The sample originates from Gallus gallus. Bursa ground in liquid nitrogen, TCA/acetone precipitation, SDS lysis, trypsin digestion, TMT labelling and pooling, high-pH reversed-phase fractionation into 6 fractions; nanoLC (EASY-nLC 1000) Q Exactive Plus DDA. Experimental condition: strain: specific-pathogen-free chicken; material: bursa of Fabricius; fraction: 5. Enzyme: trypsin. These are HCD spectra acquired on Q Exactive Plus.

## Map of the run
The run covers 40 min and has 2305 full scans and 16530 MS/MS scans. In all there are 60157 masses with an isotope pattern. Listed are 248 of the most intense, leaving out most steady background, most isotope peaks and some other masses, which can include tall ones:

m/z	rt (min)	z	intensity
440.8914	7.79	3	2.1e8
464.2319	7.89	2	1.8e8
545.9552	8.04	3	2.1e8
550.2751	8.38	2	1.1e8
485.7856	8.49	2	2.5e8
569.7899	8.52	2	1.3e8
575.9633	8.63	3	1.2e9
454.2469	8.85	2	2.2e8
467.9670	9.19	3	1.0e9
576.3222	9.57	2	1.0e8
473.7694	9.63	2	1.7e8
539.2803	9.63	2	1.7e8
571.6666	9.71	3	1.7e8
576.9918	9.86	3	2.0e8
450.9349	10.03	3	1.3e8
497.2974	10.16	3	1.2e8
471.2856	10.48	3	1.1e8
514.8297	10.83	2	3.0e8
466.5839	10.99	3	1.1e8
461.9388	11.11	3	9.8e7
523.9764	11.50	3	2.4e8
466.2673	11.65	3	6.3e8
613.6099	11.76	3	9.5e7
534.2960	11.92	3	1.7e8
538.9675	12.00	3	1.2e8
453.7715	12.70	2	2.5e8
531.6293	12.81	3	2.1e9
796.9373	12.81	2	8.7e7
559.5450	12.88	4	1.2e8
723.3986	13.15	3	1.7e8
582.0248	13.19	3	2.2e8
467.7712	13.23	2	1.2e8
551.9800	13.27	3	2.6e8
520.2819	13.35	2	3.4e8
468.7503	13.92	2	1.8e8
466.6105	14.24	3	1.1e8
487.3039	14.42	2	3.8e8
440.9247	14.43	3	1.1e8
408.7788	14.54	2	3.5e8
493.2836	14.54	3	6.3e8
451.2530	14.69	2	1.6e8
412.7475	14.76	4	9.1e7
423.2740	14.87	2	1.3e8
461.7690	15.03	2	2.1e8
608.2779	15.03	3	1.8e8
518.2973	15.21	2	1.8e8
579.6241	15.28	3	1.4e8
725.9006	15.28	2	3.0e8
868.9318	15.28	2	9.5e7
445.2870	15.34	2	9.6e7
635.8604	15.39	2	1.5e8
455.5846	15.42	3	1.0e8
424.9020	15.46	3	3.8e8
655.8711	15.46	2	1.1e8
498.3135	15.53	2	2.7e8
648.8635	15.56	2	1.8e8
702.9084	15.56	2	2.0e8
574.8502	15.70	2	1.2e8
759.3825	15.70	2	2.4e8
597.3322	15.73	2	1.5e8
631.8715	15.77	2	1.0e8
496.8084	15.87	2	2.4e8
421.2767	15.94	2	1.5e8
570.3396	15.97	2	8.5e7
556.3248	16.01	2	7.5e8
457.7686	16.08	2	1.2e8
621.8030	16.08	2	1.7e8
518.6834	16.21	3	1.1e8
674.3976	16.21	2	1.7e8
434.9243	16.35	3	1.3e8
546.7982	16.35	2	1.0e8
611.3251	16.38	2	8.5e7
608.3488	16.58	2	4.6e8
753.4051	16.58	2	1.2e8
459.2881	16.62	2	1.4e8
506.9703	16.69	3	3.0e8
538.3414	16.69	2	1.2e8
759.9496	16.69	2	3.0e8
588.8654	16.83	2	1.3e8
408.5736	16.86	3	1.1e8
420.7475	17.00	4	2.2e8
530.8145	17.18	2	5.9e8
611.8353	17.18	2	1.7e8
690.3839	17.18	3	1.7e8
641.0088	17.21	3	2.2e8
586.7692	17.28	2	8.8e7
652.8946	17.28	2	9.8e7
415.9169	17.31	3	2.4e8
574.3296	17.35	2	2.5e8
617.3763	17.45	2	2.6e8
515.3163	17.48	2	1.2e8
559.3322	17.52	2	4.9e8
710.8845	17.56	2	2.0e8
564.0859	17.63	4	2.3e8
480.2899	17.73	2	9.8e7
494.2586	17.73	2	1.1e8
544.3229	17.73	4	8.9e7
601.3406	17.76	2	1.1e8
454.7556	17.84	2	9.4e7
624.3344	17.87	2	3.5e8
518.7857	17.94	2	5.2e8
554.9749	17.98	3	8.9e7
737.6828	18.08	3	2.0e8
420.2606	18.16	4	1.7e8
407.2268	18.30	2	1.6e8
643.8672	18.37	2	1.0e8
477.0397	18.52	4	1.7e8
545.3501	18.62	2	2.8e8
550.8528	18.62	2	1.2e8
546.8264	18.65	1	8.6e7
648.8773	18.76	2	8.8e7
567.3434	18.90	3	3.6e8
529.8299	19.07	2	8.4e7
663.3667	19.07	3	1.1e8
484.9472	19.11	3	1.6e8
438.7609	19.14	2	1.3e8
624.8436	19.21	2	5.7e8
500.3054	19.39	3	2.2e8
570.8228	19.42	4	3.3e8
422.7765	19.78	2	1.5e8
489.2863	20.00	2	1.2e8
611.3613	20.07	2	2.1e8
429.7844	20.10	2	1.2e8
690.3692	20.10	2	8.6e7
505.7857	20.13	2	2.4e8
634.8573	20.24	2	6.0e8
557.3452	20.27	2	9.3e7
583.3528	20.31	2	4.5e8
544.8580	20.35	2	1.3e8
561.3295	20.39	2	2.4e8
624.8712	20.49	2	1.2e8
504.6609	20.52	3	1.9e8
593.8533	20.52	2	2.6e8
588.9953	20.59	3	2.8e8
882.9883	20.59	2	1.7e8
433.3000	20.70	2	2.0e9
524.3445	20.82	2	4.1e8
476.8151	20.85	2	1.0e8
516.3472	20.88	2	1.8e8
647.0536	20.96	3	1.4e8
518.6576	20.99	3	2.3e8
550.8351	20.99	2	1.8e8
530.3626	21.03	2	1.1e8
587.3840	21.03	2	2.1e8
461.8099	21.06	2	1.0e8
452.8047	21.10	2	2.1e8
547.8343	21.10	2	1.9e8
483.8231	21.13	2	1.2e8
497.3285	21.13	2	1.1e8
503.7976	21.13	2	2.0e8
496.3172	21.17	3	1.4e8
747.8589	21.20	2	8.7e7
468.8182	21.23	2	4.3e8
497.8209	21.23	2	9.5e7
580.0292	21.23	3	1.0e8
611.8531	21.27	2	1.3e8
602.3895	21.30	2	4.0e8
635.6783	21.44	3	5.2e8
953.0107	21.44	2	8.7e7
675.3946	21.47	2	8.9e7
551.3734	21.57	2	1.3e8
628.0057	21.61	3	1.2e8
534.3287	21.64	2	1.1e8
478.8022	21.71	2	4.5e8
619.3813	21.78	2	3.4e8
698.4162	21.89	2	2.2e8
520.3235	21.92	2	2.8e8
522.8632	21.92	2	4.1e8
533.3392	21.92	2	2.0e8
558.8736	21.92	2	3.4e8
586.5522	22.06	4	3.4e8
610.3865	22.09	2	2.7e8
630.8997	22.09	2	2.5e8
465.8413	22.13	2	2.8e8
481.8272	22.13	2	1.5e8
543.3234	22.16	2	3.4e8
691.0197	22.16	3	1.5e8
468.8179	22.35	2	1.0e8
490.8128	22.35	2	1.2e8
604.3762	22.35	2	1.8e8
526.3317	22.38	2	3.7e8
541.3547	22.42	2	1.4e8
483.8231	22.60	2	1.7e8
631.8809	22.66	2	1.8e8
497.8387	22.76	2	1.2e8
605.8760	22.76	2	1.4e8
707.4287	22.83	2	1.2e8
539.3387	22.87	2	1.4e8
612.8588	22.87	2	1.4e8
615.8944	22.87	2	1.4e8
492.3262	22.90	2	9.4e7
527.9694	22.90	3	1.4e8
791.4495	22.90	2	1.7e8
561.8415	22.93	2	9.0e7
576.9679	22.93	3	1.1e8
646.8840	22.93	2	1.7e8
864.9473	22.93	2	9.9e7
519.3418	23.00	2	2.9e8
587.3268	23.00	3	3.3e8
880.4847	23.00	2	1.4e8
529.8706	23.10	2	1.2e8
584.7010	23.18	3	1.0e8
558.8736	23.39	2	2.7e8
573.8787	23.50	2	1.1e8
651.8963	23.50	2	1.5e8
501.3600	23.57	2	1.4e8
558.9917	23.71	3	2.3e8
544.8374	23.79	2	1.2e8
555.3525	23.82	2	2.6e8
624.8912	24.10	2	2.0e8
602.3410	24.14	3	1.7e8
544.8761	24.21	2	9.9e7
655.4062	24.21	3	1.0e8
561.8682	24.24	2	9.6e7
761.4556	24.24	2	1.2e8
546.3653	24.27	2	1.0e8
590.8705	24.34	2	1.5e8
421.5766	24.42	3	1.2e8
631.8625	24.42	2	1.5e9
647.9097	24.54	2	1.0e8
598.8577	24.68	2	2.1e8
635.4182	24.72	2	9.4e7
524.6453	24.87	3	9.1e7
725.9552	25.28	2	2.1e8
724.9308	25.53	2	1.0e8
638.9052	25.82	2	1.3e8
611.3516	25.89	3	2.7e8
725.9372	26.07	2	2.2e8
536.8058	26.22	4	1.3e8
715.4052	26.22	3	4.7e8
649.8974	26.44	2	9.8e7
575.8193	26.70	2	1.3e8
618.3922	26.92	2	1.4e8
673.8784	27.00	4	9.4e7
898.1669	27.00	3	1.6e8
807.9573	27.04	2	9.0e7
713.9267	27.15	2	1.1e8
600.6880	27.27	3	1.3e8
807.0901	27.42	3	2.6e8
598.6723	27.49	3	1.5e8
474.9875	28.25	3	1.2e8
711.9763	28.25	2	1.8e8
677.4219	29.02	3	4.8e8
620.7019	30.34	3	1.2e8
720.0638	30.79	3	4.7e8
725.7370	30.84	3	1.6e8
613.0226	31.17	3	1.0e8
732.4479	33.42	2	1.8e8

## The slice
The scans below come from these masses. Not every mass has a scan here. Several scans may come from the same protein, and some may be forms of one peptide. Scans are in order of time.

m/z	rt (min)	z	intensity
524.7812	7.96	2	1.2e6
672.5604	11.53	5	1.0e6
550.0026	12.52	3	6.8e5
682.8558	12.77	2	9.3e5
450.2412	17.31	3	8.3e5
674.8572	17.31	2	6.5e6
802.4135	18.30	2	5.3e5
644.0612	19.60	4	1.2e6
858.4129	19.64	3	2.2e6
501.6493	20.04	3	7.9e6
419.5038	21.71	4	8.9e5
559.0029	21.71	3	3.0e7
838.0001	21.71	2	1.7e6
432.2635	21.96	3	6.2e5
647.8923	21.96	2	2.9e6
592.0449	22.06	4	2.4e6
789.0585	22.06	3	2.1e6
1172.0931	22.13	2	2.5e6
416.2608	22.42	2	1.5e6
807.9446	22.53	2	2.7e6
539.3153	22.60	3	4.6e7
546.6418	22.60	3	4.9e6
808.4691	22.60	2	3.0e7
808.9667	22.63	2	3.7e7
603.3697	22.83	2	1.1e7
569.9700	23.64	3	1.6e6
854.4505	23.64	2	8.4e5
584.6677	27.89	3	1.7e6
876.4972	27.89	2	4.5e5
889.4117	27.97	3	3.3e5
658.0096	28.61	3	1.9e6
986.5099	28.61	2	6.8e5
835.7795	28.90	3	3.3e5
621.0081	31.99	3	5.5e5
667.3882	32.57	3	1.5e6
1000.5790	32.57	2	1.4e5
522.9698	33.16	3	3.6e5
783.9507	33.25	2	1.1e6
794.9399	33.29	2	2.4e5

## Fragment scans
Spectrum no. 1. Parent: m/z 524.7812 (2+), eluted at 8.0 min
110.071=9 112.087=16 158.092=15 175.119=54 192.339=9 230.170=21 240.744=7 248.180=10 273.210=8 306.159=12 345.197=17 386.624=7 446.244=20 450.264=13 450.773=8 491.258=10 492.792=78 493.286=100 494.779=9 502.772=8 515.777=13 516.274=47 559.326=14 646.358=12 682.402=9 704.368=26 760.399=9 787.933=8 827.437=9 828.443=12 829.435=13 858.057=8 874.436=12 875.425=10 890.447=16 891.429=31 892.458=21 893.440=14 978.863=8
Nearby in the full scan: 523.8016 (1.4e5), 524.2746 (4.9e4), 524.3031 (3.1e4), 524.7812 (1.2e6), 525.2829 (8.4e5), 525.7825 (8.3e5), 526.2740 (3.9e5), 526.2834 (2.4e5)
Peptide matches:
#1 [+229.1629]-DTISNNR	98%
Ions assigned: immonium R-NH3 = 112.087 | y1-NH3 = 158.092 | y1 = 175.119 | tag ion = 230.170 | b1 = 345.197 | b2 = 446.244 | p-H2O++ = 515.777 | p-NH3++ = 516.274 | b3 = 559.326 | b4 = 646.358 | y6 = 704.368 | b5 = 760.399 | b6 = 874.436

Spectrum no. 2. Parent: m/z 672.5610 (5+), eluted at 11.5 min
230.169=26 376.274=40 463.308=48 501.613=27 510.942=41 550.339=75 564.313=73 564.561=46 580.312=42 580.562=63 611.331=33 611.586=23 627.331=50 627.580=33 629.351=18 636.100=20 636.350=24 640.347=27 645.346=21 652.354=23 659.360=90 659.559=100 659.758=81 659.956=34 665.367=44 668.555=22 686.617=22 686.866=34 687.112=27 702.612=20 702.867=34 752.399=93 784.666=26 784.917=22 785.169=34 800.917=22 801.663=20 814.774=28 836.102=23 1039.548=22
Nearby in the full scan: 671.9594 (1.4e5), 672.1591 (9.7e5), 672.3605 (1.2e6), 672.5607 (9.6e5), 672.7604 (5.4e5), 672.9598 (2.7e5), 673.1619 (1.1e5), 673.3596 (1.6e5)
Peptide matches:
#1 [+229.1629]-K[+229.1629]SEETRPEDM[+15.9949]K[+229.1629]PADTSVSDSSK[+229.1629] selected as M+2	80%
Ions assigned: tag ion = 230.169 | y1 = 376.274 | y2 = 463.308 | b9+++ = 510.942 | y3 = 550.339 | p-CH4SO^5 = 659.360 | p-CH4SO^5 isotope = 659.559 | p-CH4SO^5 2nd isotope = 659.758 | p-CH4SO^5 3rd isotope = 659.956 | y4 = 665.367 | p-H2O^5 = 668.555 | y5 = 752.399 | b16+++ = 836.102 | y8 = 1039.548

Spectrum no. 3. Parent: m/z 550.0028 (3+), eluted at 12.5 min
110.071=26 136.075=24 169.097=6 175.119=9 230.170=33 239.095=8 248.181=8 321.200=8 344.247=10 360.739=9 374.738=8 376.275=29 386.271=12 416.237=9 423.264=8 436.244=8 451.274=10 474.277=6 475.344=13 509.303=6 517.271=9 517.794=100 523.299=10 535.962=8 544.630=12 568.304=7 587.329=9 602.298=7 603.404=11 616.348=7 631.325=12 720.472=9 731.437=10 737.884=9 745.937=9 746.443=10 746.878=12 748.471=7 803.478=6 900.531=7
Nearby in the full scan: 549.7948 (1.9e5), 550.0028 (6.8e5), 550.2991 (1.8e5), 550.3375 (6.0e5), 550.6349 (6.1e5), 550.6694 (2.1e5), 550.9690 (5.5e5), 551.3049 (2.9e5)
Peptide matches:
#1 [+229.1629]-RPPPAPAEQVK[+229.1629]	99%
Ions assigned: tag ion = 230.170 | b5++ = 374.738 | y1 = 376.275 | b1 = 386.271 | b6++ = 423.264 | y2 = 475.344 | b8++ = 523.299 | b9++ = 587.329 | y3 = 603.404 | a5 = 720.472 | b5-NH3 = 731.437 | b5 = 748.471 | y5 = 803.478 | y6 = 900.531

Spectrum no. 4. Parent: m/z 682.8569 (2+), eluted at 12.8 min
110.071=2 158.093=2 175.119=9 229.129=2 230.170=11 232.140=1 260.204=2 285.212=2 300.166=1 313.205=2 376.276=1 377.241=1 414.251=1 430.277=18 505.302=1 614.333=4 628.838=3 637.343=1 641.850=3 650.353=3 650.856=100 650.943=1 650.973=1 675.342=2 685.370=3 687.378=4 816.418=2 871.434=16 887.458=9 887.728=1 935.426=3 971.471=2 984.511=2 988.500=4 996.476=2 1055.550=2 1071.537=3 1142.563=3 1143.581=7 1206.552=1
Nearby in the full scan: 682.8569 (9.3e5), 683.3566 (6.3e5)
Peptide matches:
#1 [+229.1629]-M[+15.9949]TAEAADIAAR	99%
Ions assigned: y1-NH3 = 158.093 | y1 = 175.119 | y2-NH3 = 229.129 | tag ion = 230.170 | y3-NH3 = 300.166 | b2-CH4SO = 414.251 | y4 = 430.277 | b4-CH4SO = 614.333 | p-CH4SO++ = 650.856 | b5-CH4SO = 685.370 | y7 = 687.378 | y8 = 816.418 | b7-CH4SO = 871.434 | y9 = 887.458 | b7 = 935.426 | y10-NH3 = 971.471 | y10 = 988.500 | b9-CH4SO = 1055.550

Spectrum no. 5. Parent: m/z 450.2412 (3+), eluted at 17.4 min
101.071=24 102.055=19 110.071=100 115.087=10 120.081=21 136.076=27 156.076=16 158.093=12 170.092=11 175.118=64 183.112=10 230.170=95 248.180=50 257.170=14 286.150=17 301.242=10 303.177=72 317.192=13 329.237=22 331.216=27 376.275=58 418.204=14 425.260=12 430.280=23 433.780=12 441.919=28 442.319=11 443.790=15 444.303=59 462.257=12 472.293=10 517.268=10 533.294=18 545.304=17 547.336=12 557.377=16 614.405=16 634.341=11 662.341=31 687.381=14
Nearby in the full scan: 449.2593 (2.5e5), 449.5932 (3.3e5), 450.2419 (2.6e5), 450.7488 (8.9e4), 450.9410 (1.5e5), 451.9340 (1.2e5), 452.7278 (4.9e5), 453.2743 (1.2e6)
Relative to scan 4, the neutral mass is about 16.00 Da lighter. Shared peaks include that scan's y1, y4 and y7.
Peptide matches:
#1 [+229.1629]-MTAEAADIAAR	98%
Ions assigned: immonium E = 102.055 | y1-NH3 = 158.093 | y1 = 175.118 | tag ion = 230.170 | y3 = 317.192 | y4 = 430.280 | b2 = 462.257 | b3 = 533.294 | y5 = 545.304 | a4 = 634.341 | b4 = 662.341 | y7 = 687.381

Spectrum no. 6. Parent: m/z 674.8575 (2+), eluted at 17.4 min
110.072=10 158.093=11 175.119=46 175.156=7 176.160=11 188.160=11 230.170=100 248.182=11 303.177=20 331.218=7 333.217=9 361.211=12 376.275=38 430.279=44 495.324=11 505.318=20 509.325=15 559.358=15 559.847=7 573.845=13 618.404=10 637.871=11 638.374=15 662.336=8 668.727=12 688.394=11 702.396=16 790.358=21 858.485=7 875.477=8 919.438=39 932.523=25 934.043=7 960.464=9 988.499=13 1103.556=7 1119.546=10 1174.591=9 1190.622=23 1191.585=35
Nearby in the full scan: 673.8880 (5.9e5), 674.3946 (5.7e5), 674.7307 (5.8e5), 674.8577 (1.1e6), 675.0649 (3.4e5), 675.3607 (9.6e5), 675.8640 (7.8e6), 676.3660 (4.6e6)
The same neutral mass as scan 5, at another charge and at about the same time. Shared peaks include scan 5's b4, y1 and y4.
Peptide matches:
#1 [+229.1629]-MTAEAADIAAR	99%
Ions assigned: y1-NH3 = 158.093 | y1 = 175.119 | tag ion = 230.170 | a1 = 333.217 | b1 = 361.211 | y4 = 430.279 | b4 = 662.336 | b7 = 919.438 | y10 = 988.499 | b9 = 1103.556 | b10 = 1174.591

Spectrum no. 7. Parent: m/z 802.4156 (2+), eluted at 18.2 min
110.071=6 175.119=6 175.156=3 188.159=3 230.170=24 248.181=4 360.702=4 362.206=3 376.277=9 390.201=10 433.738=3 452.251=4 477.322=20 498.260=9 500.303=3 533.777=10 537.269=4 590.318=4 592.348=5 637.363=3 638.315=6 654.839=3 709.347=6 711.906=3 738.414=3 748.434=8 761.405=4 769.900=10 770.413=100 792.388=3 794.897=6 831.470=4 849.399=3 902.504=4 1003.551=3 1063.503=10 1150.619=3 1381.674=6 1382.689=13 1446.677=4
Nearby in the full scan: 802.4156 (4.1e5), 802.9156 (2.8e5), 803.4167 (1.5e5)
Peptide matches:
#1 [+229.1629]-C[+57.0215]FTAM[+15.9949]GVDTK[+229.1629]	99%
Ions assigned: tag ion = 230.170 | a1 = 362.206 | y1 = 376.277 | b1 = 390.201 | y2 = 477.322 | b2 = 537.269 | y3 = 592.348 | b3 = 638.315 | b4 = 709.347 | y5 = 748.434 | p-CH4SO++ = 770.413 | b5-CH4SO = 792.388 | y6-CH4SO = 831.470 | b8-CH4SO = 1063.503

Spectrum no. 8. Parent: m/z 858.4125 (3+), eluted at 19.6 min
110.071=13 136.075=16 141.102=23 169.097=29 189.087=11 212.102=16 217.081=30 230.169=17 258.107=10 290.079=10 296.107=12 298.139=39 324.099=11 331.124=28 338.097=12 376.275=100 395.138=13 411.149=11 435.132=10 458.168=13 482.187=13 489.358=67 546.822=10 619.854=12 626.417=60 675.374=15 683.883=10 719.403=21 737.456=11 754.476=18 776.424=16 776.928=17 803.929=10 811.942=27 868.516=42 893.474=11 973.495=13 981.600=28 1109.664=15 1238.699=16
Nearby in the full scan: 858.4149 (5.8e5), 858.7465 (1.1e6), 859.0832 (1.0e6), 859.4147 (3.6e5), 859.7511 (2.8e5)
Peptide matches:
#1 TDNPAEC[+57.0215]YANAQEQLNQHIK[+229.1629]	99%
Ions assigned: immonium H = 110.071 | immonium Y = 136.075 | internal PA-CO = 141.102 | internal PA = 169.097 | a2 = 189.087 | internal NP = 212.102 | b2 = 217.081 | tag ion = 230.169 | internal QE = 258.107 | internal EC[+57.0215] = 290.079 | internal C[+57.0215]Y-CO = 296.107 | internal PAE = 298.139 | internal C[+57.0215]Y = 324.099 | b3 = 331.124 | y1 = 376.275 | internal C[+57.0215]YA = 395.138 | b4-NH3 = 411.149 | internal PAEC[+57.0215] = 458.168 | b5-NH3 = 482.187 | y2 = 489.358 | y7-NH3++ = 546.822 | y8++ = 619.854 | y3 = 626.417 | y9-NH3++ = 675.374 | y9++ = 683.883 | y10++ = 719.403 | y4 = 754.476 | y11++ = 776.424 | y11++ isotope = 776.928 | y12++ = 811.942 | y5 = 868.516 | y13++ = 893.474 | y14++ = 973.495 | y6 = 981.600 | y7 = 1109.664 | y8 = 1238.699

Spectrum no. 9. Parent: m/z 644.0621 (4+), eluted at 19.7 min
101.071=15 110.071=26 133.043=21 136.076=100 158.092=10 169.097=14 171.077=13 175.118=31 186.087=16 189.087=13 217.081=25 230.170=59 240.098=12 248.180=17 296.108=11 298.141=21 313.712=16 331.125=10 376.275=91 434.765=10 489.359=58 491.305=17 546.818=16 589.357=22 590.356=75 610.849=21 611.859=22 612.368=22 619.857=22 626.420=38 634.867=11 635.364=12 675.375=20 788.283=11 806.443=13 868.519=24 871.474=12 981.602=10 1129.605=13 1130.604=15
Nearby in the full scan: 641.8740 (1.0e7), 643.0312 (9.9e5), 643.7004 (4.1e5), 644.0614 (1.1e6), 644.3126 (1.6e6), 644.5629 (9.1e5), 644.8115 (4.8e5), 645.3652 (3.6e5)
The same neutral mass as scan 8, in a different charge state and at about the same time. The peaks in common include that scan's b2, b3, y1, y2, y3, y5, y6 and y8++.
Peptide matches:
#1 TDNPAEC[+57.0215]YANAQEQLNQHIK[+229.1629]	90%
Ions assigned: immonium Q = 101.071 | immonium H = 110.071 | immonium C(cam) = 133.043 | immonium Y = 136.076 | internal AN-CO = 158.092 | internal PA = 169.097 | internal AN = 186.087 | a2 = 189.087 | b2 = 217.081 | tag ion = 230.170 | internal PAE = 298.141 | y3++ = 313.712 | b3 = 331.125 | y1 = 376.275 | y5++ = 434.765 | y2 = 489.359 | y6++ = 491.305 | y7-NH3++ = 546.818 | y8-H2O++ = 610.849 | y8++ = 619.857 | y3 = 626.420 | y9-NH3++ = 675.375 | b7 = 788.283 | y5 = 868.519 | y6 = 981.602

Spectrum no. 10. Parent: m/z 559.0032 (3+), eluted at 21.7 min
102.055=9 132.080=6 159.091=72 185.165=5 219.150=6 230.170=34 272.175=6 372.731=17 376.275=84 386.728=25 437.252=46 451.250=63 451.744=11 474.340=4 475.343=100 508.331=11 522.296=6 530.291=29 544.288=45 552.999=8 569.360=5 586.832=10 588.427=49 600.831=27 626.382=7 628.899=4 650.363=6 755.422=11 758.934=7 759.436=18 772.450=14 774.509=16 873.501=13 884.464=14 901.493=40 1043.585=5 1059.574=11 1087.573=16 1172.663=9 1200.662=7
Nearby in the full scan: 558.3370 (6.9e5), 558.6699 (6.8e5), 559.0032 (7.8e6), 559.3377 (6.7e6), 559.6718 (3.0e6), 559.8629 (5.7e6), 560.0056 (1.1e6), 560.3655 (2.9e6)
Peptide matches:
#1 [+229.1629]-RVTGEEWLVK[+229.1629]	99%
Ions assigned: immonium E = 102.055 | immonium W = 159.091 | tag ion = 230.170 | y1 = 376.275 | b5++ = 386.728 | b6++ = 451.250 | y2 = 475.343 | b7++ = 544.288 | p-H2O+++ = 552.999 | b3-NH3 = 569.360 | y8-H2O++ = 586.832 | y3 = 588.427 | b8++ = 600.831 | b4-NH3 = 626.382 | b9++ = 650.363 | b5-NH3 = 755.422 | b5 = 772.450 | y4 = 774.509 | a6 = 873.501 | b6-NH3 = 884.464 | b6 = 901.493 | a7 = 1059.574 | b7 = 1087.573 | a8 = 1172.663 | b8 = 1200.662

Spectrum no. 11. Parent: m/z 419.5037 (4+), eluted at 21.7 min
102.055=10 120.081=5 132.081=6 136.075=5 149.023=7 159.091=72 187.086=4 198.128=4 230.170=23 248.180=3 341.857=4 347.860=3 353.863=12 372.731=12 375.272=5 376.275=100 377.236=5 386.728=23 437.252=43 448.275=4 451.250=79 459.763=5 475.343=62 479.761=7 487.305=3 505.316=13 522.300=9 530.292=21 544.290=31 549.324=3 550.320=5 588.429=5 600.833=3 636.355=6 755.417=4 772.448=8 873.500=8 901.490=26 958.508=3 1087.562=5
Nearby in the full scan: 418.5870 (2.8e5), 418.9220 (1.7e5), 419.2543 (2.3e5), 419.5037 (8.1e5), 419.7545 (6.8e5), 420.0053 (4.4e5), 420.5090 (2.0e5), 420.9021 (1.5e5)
Same neutral mass as scan 10, at another charge and at about the same time. The peaks in common include that scan's b6, b6++, b7, b7++, b8++, y1, y2 and y3.
Peptide matches:
#1 [+229.1629]-RVTGEEWLVK[+229.1629]	99%
Ions assigned: immonium E = 102.055 | immonium W = 159.091 | tag ion = 230.170 | y1 = 376.275 | b5++ = 386.728 | b6++ = 451.250 | y2 = 475.343 | b7++ = 544.290 | y3 = 588.429 | b8++ = 600.833 | y9-H2O++ = 636.355 | b5-NH3 = 755.417 | b5 = 772.448 | a6 = 873.500 | b6 = 901.490 | b7 = 1087.562

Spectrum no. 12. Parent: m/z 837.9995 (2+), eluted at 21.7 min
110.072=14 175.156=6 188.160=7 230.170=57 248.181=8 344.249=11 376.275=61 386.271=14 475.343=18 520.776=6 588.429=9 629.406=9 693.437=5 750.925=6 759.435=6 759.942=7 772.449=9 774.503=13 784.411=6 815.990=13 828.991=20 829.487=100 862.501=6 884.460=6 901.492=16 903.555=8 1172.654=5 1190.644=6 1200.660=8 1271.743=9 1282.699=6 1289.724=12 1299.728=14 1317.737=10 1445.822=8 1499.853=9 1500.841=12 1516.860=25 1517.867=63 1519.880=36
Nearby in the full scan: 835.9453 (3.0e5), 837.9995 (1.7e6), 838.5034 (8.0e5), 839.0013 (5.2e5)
Same neutral mass as scan 11, at another charge and at about the same time. Recurring here: scan 11's b5, b6, y1, y2 and y3.
Peptide matches:
#1 [+229.1629]-RVTGEEWLVK[+229.1629]	99%
Ions assigned: tag ion = 230.170 | y1 = 376.275 | b1 = 386.271 | y2 = 475.343 | y3 = 588.429 | b5 = 772.449 | y4 = 774.503 | p-H2O++ = 828.991 | p-NH3++ = 829.487 | b6-NH3 = 884.460 | b6 = 901.492 | y5 = 903.555 | y8-H2O = 1172.654 | y8 = 1190.644 | b8 = 1200.660 | b9-NH3 = 1282.699 | y9 = 1289.724 | b9 = 1299.728

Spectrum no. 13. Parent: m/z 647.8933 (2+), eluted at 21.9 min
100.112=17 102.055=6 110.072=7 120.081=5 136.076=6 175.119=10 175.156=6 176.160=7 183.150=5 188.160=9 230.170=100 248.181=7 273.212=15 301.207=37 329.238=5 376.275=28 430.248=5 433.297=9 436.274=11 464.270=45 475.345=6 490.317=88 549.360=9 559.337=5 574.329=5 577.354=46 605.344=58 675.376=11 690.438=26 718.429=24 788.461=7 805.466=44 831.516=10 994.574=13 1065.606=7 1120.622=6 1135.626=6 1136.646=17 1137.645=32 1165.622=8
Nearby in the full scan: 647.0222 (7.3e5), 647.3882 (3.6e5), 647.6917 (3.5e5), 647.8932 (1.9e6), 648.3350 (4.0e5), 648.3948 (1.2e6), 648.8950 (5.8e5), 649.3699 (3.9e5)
Peptide matches:
#1 [+229.1629]-AYLLN[+0.9840]GGK[+229.1629]	99%
Ions assigned: immonium Y = 136.076 | tag ion = 230.170 | a1 = 273.212 | b1 = 301.207 | y1 = 376.275 | y2 = 433.297 | a2 = 436.274 | b2 = 464.270 | y3 = 490.317 | a3 = 549.360 | b3 = 577.354 | y4 = 605.344 | b4 = 690.438 | y5 = 718.429 | b5 = 805.466 | y6 = 831.516 | y7 = 994.574

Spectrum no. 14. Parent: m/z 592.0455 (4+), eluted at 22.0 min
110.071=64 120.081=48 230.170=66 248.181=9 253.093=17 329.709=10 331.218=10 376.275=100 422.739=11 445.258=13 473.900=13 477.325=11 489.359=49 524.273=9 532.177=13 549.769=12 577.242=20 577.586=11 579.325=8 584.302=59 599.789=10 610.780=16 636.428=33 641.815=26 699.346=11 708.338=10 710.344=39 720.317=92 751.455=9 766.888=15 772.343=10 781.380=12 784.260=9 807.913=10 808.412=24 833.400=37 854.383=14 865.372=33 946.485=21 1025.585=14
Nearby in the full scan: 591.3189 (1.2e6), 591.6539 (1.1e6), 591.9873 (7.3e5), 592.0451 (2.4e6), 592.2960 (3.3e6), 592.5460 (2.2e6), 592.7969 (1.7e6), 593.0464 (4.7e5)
Peptide matches:
#1 [+229.1629]-TNC[+57.0215]DLLHDHGEADFLK[+229.1629], carrying a sodium ion in place of a proton (+21.982 Da) at an undetermined site	90%
Ions assigned: immonium H = 110.071 | immonium F = 120.081 | tag ion = 230.170 | internal HD = 253.093 | b1 = 331.218 | y1 = 376.275 | b2 = 445.258 | y10+++ = 473.900 | y2 = 489.359 | y8++ = 584.302 | b8++ = 599.789 | y3 = 636.428 | y9++ = 641.815 | y10++ = 710.344 | b4 = 720.317 | y4 = 751.455 | y11++ = 766.888 | b11++ = 772.343 | b5 = 833.400 | b13++ = 865.372 | b6 = 946.485

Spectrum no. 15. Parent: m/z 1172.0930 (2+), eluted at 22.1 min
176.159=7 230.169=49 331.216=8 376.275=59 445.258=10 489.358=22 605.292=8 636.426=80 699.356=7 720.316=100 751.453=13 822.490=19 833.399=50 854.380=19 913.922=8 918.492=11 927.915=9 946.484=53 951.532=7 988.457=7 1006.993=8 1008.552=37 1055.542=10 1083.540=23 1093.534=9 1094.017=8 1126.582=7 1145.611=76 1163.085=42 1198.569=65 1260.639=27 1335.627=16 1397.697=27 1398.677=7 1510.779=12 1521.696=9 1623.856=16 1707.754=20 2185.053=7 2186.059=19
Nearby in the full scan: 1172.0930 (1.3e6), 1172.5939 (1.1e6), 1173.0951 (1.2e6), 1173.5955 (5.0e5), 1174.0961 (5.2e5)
Compared with scan 14, this peptide measures about 21.98 Da lighter. Recurring here: that scan's b2, b4, b5, b6, y1, y2, y3 and y4. Shifted by that mass, divided by the ion's charge: scan 14's b13++ to 854.380, y10++ to 699.356.
Peptide matches:
#1 [+229.1629]-TNC[+57.0215]DLLHDHGEADFLK[+229.1629]	99%
Ions assigned: tag ion = 230.169 | b1 = 331.216 | y1 = 376.275 | b2 = 445.258 | y2 = 489.358 | b3 = 605.292 | y3 = 636.426 | y10++ = 699.356 | b4 = 720.316 | y4 = 751.453 | y5 = 822.490 | b5 = 833.399 | b13++ = 854.380 | a6 = 918.492 | b14++ = 927.915 | b6 = 946.484 | y6 = 951.532 | y15++ = 1006.993 | y7 = 1008.552 | a7 = 1055.542 | b7 = 1083.540 | y8 = 1145.611 | p-H2O++ = 1163.085 | b8 = 1198.569 | y9 = 1260.639 | b9 = 1335.627 | y10 = 1397.697 | y11 = 1510.779 | b11 = 1521.696 | y12 = 1623.856 | b13 = 1707.754

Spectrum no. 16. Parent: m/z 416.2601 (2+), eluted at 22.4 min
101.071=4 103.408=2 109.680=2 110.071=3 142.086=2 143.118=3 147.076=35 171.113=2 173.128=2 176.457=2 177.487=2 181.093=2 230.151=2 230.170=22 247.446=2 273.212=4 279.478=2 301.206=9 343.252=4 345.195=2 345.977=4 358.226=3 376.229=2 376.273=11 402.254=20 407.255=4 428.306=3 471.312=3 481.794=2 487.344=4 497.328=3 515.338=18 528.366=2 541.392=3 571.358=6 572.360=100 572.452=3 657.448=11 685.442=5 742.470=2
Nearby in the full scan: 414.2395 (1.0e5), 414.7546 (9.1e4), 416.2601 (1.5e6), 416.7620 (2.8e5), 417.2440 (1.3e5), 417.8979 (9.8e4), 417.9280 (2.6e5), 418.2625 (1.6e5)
Peptide matches:
#1 [+229.1629]-ATLGIGA	99%
Ions assigned: internal LG-CO = 143.118 | y2 = 147.076 | internal LG = 171.113 | tag ion = 230.170 | a1 = 273.212 | b1 = 301.206 | b2 = 402.254 | p-H2O++ = 407.255 | a3 = 487.344 | b3-H2O = 497.328 | b3 = 515.338 | b4 = 572.360 | a5 = 657.448 | b5 = 685.442 | b6 = 742.470

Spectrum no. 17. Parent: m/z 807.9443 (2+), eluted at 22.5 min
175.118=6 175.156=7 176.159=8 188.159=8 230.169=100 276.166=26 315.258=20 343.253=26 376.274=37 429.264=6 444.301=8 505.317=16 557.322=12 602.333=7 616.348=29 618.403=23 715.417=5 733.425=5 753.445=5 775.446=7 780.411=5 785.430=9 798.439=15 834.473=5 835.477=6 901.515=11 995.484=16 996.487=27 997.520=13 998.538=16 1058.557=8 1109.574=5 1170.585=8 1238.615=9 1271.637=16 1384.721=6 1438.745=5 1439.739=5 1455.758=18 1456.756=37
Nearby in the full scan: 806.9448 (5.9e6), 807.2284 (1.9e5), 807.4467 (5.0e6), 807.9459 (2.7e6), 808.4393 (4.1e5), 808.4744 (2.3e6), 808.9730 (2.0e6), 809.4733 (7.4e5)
Peptide matches:
#1 [+229.1629]-GAAQPVWVVSDTR	90%
Ions assigned: y1 = 175.118 | tag ion = 230.169 | y2 = 276.166 | b3 = 429.264 | b4 = 557.322 | b6 = 753.445 | y9 = 1058.557

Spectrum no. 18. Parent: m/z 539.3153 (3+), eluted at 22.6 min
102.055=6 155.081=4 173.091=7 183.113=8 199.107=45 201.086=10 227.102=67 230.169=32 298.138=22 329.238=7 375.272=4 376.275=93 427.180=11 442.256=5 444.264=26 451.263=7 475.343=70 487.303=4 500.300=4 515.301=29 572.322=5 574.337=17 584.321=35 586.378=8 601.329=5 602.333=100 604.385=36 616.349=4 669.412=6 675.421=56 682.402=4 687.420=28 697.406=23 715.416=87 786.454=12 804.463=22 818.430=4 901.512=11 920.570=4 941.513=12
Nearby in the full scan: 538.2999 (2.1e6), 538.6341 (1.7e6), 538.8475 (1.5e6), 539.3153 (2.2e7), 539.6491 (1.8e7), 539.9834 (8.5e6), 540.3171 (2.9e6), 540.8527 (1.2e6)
Peptide matches:
#1 [+229.1629]-VDASLPEAEVK[+229.1629]	99%
Ions assigned: immonium E = 102.055 | internal EA-CO = 173.091 | internal PE-CO = 199.107 | internal EA = 201.086 | internal PE = 227.102 | tag ion = 230.169 | internal PEA = 298.138 | b1 = 329.238 | y1 = 376.275 | internal PEAE = 427.180 | y6-H2O++ = 442.256 | b2 = 444.264 | y6++ = 451.263 | y2 = 475.343 | a3 = 487.303 | b3 = 515.301 | a4 = 574.337 | b4-H2O = 584.321 | y3-H2O = 586.378 | b4 = 602.333 | y3 = 604.385 | y4 = 675.421 | a5 = 687.420 | b5-H2O = 697.406 | b5 = 715.416 | y5-H2O = 786.454 | y5 = 804.463 | y6 = 901.512 | b7 = 941.513

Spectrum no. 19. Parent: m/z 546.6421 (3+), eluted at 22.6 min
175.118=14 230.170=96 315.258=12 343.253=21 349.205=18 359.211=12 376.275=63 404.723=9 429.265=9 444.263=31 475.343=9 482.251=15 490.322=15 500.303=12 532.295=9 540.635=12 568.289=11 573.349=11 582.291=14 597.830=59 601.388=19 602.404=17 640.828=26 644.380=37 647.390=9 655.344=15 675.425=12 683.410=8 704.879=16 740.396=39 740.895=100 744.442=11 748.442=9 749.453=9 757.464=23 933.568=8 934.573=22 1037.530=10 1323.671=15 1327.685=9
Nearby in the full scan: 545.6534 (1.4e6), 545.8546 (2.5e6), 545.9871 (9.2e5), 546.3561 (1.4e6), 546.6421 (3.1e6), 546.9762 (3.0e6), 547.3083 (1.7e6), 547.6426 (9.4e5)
Against scan 18, this peptide measures about 21.98 Da heavier. The peaks in common include that scan's b2, y1, y2 and y4.
Peptide matches:
#1 [+229.1629]-VDASLPEAEVK[+229.1629] with a sodium ion in place of a proton (+21.982 Da) (unlocalised)	90%
Ions assigned: tag ion = 230.170 | y1 = 376.275 | y5-H2O++ = 404.723 | b2 = 444.263 | y2 = 475.343 | p-H2O+++ = 540.635 | y9++ = 597.830 | y10++ = 655.344 | y4 = 675.425

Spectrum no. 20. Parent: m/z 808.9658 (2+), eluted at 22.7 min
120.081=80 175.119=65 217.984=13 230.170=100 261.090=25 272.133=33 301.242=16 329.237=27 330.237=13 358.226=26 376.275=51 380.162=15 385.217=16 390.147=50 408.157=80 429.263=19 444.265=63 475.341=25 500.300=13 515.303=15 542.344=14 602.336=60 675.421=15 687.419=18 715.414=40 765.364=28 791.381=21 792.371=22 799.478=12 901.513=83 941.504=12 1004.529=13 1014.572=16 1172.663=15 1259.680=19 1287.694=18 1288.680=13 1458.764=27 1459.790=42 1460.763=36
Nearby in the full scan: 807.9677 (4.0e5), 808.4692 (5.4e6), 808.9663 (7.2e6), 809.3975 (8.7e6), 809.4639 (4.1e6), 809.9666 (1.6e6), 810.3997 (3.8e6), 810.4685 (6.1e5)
Peptide matches:
#1 [+229.1629]-VDASLPEAEVK[+229.1629] selected as M+1	90%
Ions assigned: tag ion = 230.170 | a1 = 301.242 | b1 = 329.237 | y1 = 376.275 | b2 = 444.265 | y2 = 475.341 | b3 = 515.303 | b4 = 602.336 | y4 = 675.421 | a5 = 687.419 | b5 = 715.414 | y6 = 901.513 | b7 = 941.504 | y9 = 1172.663 | y10 = 1287.694

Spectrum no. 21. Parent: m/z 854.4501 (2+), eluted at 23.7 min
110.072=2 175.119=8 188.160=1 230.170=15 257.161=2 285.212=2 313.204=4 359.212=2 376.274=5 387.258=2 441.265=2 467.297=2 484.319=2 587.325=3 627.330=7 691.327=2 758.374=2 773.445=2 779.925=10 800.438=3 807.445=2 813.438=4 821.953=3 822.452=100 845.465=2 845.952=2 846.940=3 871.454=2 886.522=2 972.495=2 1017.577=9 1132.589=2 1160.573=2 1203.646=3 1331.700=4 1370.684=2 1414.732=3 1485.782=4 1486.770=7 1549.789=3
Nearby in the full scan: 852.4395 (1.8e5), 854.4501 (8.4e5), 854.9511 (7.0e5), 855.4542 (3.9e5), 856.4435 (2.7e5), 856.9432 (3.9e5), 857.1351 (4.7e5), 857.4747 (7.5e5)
Peptide matches:
#1 [+229.1629]-M[+15.9949]QADMLTTSPLVR	99%
Ions assigned: y1 = 175.119 | tag ion = 230.170 | y2-NH3 = 257.161 | b2-CH4SO = 441.265 | y4-NH3 = 467.297 | y4 = 484.319 | b4-CH4SO = 627.330 | b4 = 691.327 | b5-CH4SO = 758.374 | y7 = 773.445 | p-CH4SO++ = 822.452 | p-NH3++ = 845.952 | b6-CH4SO = 871.454 | y8 = 886.522 | b7-CH4SO = 972.495 | y9 = 1017.577 | y10 = 1132.589 | b9-CH4SO = 1160.573 | y11 = 1203.646 | y12 = 1331.700

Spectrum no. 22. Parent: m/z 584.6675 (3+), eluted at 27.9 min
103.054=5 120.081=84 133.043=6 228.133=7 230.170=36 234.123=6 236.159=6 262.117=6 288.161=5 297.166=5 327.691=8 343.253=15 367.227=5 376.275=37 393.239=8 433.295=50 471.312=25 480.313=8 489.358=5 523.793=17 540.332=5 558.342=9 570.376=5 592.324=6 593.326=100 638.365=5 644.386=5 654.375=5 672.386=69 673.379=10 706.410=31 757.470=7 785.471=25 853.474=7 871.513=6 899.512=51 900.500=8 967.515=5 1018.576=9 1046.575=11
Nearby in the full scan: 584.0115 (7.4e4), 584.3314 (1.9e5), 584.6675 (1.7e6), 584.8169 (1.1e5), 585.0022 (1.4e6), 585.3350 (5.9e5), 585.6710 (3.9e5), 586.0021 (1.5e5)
Peptide matches:
#1 [+229.1629]-IQSNINFLC[+57.0215]GK[+229.1629]	99%
Ions assigned: immonium F = 120.081 | immonium C(cam) = 133.043 | internal NI = 228.133 | tag ion = 230.170 | internal NF-CO = 234.123 | internal NF = 262.117 | y3++ = 297.166 | b1 = 343.253 | y1 = 376.275 | y2 = 433.295 | b2 = 471.312 | b3-H2O = 540.332 | b3 = 558.342 | y3 = 593.326 | a4 = 644.386 | b4-H2O = 654.375 | b4 = 672.386 | y4 = 706.410 | a5 = 757.470 | b5 = 785.471 | y5 = 853.474 | a6 = 871.513 | b6 = 899.512 | y6 = 967.515 | b7 = 1046.575

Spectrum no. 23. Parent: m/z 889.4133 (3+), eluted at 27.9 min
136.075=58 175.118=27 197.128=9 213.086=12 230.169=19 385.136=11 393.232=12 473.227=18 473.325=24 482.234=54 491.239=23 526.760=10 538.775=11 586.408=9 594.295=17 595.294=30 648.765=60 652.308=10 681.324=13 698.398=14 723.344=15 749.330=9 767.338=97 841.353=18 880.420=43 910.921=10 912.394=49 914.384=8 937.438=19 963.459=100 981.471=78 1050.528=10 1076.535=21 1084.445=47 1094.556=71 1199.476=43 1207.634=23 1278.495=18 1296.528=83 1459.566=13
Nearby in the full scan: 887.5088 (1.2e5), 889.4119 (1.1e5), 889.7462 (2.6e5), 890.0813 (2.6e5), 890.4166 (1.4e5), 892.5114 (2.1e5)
Peptide matches:
#1 [+229.1629]-YSDGDLTLIYPN[+0.9840]GDAC[+57.0215]SSGFQR	99%
Ions assigned: immonium Y = 136.075 | y1 = 175.118 | internal PN[+0.9840] = 213.086 | tag ion = 230.169 | internal PN[+0.9840]GD = 385.136 | b1 = 393.232 | y5 = 594.295 | b3 = 595.294 | y12++ = 648.765 | b4 = 652.308 | y6 = 681.324 | b5-H2O = 749.330 | b5 = 767.338 | y7 = 841.353 | b6 = 880.420 | y8 = 912.394 | b7-H2O = 963.459 | b7 = 981.471 | b8-H2O = 1076.535 | y10 = 1084.445 | b8 = 1094.556 | y11 = 1199.476 | b9 = 1207.634 | y12-H2O = 1278.495 | y12 = 1296.528 | y13 = 1459.566

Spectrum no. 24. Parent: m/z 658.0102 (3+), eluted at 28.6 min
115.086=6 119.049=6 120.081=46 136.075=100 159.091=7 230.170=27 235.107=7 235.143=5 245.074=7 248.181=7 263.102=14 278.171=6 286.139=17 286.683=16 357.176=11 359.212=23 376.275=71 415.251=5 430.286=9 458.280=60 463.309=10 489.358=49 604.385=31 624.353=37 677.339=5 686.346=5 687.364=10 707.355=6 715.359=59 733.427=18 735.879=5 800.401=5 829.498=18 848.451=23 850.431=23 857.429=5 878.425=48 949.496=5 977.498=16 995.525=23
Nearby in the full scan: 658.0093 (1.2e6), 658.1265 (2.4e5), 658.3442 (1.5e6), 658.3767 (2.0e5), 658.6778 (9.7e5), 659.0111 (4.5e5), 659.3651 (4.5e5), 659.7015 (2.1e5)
Peptide matches:
#1 [+229.1629]-EVPC[+57.0215]YVFDEDLK[+229.1629]	99%
Ions assigned: immonium F = 120.081 | immonium Y = 136.075 | tag ion = 230.170 | internal FD-CO = 235.107 | internal DE = 245.074 | internal FD = 263.102 | b1 = 359.212 | y1 = 376.275 | a2 = 430.286 | b2 = 458.280 | y2 = 489.358 | y3 = 604.385 | a4 = 687.364 | b4 = 715.359 | y4 = 733.427 | y5 = 848.451 | a5 = 850.431 | b5 = 878.425 | a6 = 949.496 | b6 = 977.498 | y6 = 995.525

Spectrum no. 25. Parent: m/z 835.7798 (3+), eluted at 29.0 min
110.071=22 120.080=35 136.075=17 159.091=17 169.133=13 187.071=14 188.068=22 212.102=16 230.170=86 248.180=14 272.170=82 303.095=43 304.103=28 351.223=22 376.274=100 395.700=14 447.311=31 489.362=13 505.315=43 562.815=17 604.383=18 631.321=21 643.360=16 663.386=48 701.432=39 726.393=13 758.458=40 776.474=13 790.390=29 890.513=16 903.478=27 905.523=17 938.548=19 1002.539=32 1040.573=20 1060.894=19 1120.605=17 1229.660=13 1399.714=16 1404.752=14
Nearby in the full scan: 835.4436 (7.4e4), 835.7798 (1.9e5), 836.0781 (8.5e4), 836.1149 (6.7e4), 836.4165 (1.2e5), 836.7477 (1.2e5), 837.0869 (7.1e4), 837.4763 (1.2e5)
Peptide matches: no reliable match

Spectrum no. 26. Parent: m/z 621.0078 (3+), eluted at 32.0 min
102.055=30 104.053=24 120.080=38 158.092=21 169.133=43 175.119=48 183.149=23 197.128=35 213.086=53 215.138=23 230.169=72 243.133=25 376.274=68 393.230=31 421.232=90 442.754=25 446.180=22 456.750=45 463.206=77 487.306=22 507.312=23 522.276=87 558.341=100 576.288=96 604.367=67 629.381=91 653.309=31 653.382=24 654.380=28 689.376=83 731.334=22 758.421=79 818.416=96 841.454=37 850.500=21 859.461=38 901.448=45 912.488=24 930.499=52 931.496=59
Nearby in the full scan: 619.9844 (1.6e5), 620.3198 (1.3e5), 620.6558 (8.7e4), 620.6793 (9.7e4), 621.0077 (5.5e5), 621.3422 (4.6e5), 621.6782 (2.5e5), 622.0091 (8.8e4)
Peptide matches:
#1 [+229.1629]-SIGAAETALEILC[+57.0215]QR	99%
Ions assigned: immonium E = 102.055 | y1-NH3 = 158.092 | y1 = 175.119 | internal LE-CO = 215.138 | tag ion = 230.169 | internal LE = 243.133 | y3-NH3 = 446.180 | y3 = 463.206 | b3 = 487.306 | b4 = 558.341 | y4 = 576.288 | b5 = 629.381 | y5 = 689.376 | b6 = 758.421 | y6 = 818.416 | b7-H2O = 841.454 | b7 = 859.461 | b8-H2O = 912.488 | b8 = 930.499 | y7 = 931.496

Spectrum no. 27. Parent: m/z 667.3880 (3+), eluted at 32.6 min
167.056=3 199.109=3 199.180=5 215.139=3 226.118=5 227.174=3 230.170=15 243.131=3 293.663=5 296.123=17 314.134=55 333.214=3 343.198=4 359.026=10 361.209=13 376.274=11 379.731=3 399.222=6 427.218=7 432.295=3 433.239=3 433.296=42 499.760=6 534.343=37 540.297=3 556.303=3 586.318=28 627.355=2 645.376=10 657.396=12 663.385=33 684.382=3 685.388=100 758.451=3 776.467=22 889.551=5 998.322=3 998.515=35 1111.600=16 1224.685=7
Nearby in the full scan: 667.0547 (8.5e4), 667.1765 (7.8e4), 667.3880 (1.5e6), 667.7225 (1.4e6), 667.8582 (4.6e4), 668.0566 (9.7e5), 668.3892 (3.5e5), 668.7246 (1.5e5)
Peptide matches:
#1 [+229.1629]-MPQVPTDLLLETGK[+229.1629]	99%
Ions assigned: internal PT = 199.109 | internal LL-CO = 199.180 | internal LE-CO = 215.139 | internal PQ = 226.118 | internal LL = 227.174 | tag ion = 230.170 | internal LE = 243.131 | internal PTD-H2O = 296.123 | internal PTD = 314.134 | a1 = 333.214 | b1 = 361.209 | y1 = 376.274 | y5-H2O++ = 379.731 | internal PTDL = 427.218 | y2 = 433.296 | y3 = 534.343 | internal PTDLL = 540.297 | b3 = 586.318 | y4-H2O = 645.376 | a4 = 657.396 | y4 = 663.385 | b4 = 685.388 | y5 = 776.467 | y6 = 889.551 | b7 = 998.515 | b8 = 1111.600 | b9 = 1224.685

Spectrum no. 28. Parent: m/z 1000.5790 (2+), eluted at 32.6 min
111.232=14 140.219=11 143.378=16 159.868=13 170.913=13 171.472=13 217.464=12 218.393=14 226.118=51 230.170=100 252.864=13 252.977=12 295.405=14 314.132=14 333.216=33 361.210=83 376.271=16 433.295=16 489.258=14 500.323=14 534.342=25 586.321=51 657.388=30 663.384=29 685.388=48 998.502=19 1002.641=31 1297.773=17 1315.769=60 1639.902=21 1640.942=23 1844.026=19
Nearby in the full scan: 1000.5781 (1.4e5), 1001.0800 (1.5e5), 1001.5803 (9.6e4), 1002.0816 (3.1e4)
The same neutral mass as scan 27, at another charge and at about the same time. Shared peaks include scan 27's b1, b3, b4, b7, y1, y2, y3 and y4.
Peptide matches:
#1 [+229.1629]-MPQVPTDLLLETGK[+229.1629]	99%
Ions assigned: internal PQ = 226.118 | tag ion = 230.170 | internal PTD = 314.132 | a1 = 333.216 | b1 = 361.210 | y1 = 376.271 | y2 = 433.295 | y3 = 534.342 | b3 = 586.321 | a4 = 657.388 | y4 = 663.384 | b4 = 685.388 | b7 = 998.502 | y7 = 1002.641 | y10-H2O = 1297.773 | y10 = 1315.769

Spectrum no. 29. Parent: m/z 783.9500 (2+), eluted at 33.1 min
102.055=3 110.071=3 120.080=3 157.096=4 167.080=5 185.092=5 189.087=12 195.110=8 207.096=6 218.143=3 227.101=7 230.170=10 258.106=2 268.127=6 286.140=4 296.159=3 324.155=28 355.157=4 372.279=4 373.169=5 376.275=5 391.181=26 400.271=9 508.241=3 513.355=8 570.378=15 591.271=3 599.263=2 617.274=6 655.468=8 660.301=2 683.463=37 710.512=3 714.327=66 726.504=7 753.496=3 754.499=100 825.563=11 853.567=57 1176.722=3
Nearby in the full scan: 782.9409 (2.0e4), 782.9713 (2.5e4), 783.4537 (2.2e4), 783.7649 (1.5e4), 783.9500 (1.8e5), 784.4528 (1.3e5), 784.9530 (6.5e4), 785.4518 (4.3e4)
Peptide matches:
#1 [+229.1629]-GLLGLAVPPEPSTS	99%
Ions assigned: immonium E = 102.055 | internal PS-CO = 157.096 | internal PS-H2O = 167.080 | internal PS = 185.092 | y2-H2O = 189.087 | internal PP = 195.110 | y2 = 207.096 | internal PE = 227.101 | tag ion = 230.170 | internal PST-H2O = 268.127 | internal PST = 286.140 | internal PPE = 324.155 | a2 = 372.279 | y4-H2O = 373.169 | y4 = 391.181 | b2 = 400.271 | internal PPEPS = 508.241 | b3 = 513.355 | b4 = 570.378 | y6-H2O = 599.263 | y6 = 617.274 | a5 = 655.468 | b5 = 683.463 | y7 = 714.327 | a6 = 726.504 | b6 = 754.499 | b7 = 853.567 | b10 = 1176.722

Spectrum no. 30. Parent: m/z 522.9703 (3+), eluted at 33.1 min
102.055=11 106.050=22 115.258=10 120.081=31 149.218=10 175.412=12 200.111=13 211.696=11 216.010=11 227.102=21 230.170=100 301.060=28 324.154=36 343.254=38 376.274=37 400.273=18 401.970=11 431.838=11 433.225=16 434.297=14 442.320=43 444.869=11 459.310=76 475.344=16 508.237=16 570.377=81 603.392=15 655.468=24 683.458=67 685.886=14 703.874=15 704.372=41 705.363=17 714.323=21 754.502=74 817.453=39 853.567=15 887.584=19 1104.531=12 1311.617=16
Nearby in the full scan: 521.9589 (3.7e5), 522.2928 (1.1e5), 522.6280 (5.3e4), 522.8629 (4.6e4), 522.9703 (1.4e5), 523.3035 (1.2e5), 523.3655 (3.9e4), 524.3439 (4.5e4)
Same neutral mass as scan 29, at another charge and at about the same time. Recurring here: scan 29's b2, b4, b5, b6, b7 and y7.
Peptide matches:
#1 [+229.1629]-GLLGLAVPPEPSTS	90%
Ions assigned: immonium E = 102.055 | y1 = 106.050 | tag ion = 230.170 | internal PPE = 324.154 | b2 = 400.273 | internal PPEPS = 508.237 | b4 = 570.377 | a5 = 655.468 | b5 = 683.458 | y7 = 714.323 | b6 = 754.502 | b7 = 853.567

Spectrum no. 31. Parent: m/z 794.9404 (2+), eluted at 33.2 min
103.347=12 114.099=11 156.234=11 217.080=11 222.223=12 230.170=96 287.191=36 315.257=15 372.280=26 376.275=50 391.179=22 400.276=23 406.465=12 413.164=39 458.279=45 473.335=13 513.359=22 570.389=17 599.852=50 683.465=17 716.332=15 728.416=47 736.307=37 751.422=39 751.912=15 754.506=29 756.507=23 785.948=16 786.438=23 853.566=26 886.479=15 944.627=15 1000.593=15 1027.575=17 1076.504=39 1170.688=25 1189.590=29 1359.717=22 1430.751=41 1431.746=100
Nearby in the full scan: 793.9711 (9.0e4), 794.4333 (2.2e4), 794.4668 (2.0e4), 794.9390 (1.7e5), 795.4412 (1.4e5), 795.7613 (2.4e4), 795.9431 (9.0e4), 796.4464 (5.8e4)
Against scan 30, the neutral mass is about 21.98 Da heavier. The peaks in common include that scan's b2, b4, b5, b6 and b7. Shifted by that mass: scan 30's y7 to 736.307.
Peptide matches:
#1 [+229.1629]-GLLGLAVPPEPSTS plus a sodium ion in place of a proton (+21.982 Da), site not determined	90%
Ions assigned: tag ion = 230.170 | b1 = 287.191 | a2 = 372.280 | y4 = 391.179 | b2 = 400.276 | b3 = 513.359 | b4 = 570.389 | b5 = 683.465 | y7 = 736.307 | b6 = 754.506 | p-H2O++ = 785.948 | p-NH3++ = 786.438 | b7 = 853.566 | y11 = 1076.504 | y12 = 1189.590

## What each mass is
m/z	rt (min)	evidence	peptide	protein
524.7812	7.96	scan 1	[+229.1629]-DTISNNR	TRIP12
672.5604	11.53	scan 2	[+229.1629]-K[+229.1629]SEETRPEDM[+15.9949]K[+229.1629]PADTSVSDSSK[+229.1629] selected as M+2 (uncertain)	AHNAK2, if the peptide is right
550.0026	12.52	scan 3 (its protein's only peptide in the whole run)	[+229.1629]-RPPPAPAEQVK[+229.1629]	ARL9 (rests on one peptide)
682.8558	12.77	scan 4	[+229.1629]-M[+15.9949]TAEAADIAAR	AHNAK2
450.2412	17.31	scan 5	[+229.1629]-MTAEAADIAAR	AHNAK2
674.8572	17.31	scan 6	[+229.1629]-MTAEAADIAAR	AHNAK2
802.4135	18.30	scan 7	[+229.1629]-C[+57.0215]FTAM[+15.9949]GVDTK[+229.1629]	ALB
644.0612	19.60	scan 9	TDNPAEC[+57.0215]YANAQEQLNQHIK[+229.1629]	ALB
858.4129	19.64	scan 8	TDNPAEC[+57.0215]YANAQEQLNQHIK[+229.1629]	ALB
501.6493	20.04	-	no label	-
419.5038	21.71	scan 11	[+229.1629]-RVTGEEWLVK[+229.1629]	MVP
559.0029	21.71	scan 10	[+229.1629]-RVTGEEWLVK[+229.1629]	MVP
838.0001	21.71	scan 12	[+229.1629]-RVTGEEWLVK[+229.1629]	MVP
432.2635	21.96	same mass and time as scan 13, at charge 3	[+229.1629]-AYLLN[+0.9840]GGK[+229.1629]	IGF2R
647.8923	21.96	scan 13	[+229.1629]-AYLLN[+0.9840]GGK[+229.1629]	IGF2R
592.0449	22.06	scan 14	[+229.1629]-TNC[+57.0215]DLLHDHGEADFLK[+229.1629], carrying a sodium ion in place of a proton (+21.982 Da) at an undetermined site	ALB
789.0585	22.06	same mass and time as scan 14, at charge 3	[+229.1629]-TNC[+57.0215]DLLHDHGEADFLK[+229.1629] and a sodium ion in place of a proton (+21.982 Da), position not fixed by the fragments	ALB
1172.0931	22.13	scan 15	[+229.1629]-TNC[+57.0215]DLLHDHGEADFLK[+229.1629]	ALB
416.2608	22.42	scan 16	[+229.1629]-ATLGIGA	ALB
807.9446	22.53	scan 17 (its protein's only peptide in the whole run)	[+229.1629]-GAAQPVWVVSDTR	PMVK (rests on one peptide)
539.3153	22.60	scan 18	[+229.1629]-VDASLPEAEVK[+229.1629]	AHNAK2
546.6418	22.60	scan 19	[+229.1629]-VDASLPEAEVK[+229.1629] with a sodium ion in place of a proton (+21.982 Da); the site is not settled	AHNAK2
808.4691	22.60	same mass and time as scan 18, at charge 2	[+229.1629]-VDASLPEAEVK[+229.1629]	AHNAK2
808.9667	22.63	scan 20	[+229.1629]-VDASLPEAEVK[+229.1629] selected as M+1	AHNAK2
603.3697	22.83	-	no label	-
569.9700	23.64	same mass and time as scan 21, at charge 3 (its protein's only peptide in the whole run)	[+229.1629]-M[+15.9949]QADMLTTSPLVR	HMOX1 (rests on one peptide)
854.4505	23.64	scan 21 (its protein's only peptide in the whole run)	[+229.1629]-M[+15.9949]QADMLTTSPLVR	HMOX1 (rests on one peptide)
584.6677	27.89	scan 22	[+229.1629]-IQSNINFLC[+57.0215]GK[+229.1629]	IGF2R
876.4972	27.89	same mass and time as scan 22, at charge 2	[+229.1629]-IQSNINFLC[+57.0215]GK[+229.1629]	IGF2R
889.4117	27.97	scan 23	[+229.1629]-YSDGDLTLIYPN[+0.9840]GDAC[+57.0215]SSGFQR	IGF2R
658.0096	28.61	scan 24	[+229.1629]-EVPC[+57.0215]YVFDEDLK[+229.1629]	IGF2R
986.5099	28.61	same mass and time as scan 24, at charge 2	[+229.1629]-EVPC[+57.0215]YVFDEDLK[+229.1629]	IGF2R
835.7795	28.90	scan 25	no label	-
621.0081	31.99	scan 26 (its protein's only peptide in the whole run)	[+229.1629]-SIGAAETALEILC[+57.0215]QR	ACAD11 (rests on one peptide)
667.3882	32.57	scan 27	[+229.1629]-MPQVPTDLLLETGK[+229.1629]	ALB
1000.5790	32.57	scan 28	[+229.1629]-MPQVPTDLLLETGK[+229.1629]	ALB
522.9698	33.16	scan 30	[+229.1629]-GLLGLAVPPEPSTS	MVP
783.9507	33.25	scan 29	[+229.1629]-GLLGLAVPPEPSTS	MVP
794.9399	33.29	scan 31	[+229.1629]-GLLGLAVPPEPSTS and a sodium ion in place of a proton (+21.982 Da), position not fixed by the fragments	MVP

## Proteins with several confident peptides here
- Scans 4, 5, 6, 18, 19 and 20: 2 peptides of AHNAK nucleoprotein 2 (AHNAK2, A0A8V0ZIT5). These scans cover residues 326-336 and 5773-5783 of its 6687 residues. Scan 2 may belong here too.
- Scans 7, 8, 9, 14, 15, 16, 27 and 28: 5 peptides of Albumin (ALB, P19121). These scans cover residues 391-410, 418-433, 443-456, 515-524 and 609-615 of its 615 residues.
- Scans 10, 11, 12, 29, 30 and 31: 2 peptides of Major vault protein (MVP, Q5ZMI4). These scans cover residues 188-197 and 836-849 of its 849 residues.
- Scans 13, 22, 23 and 24: 4 peptides of Insulin like growth factor 2 receptor (IGF2R, A0A8V0XQI9). These scans cover residues 203-213, 248-259, 485-506 and 2492-2499 of its 2532 residues.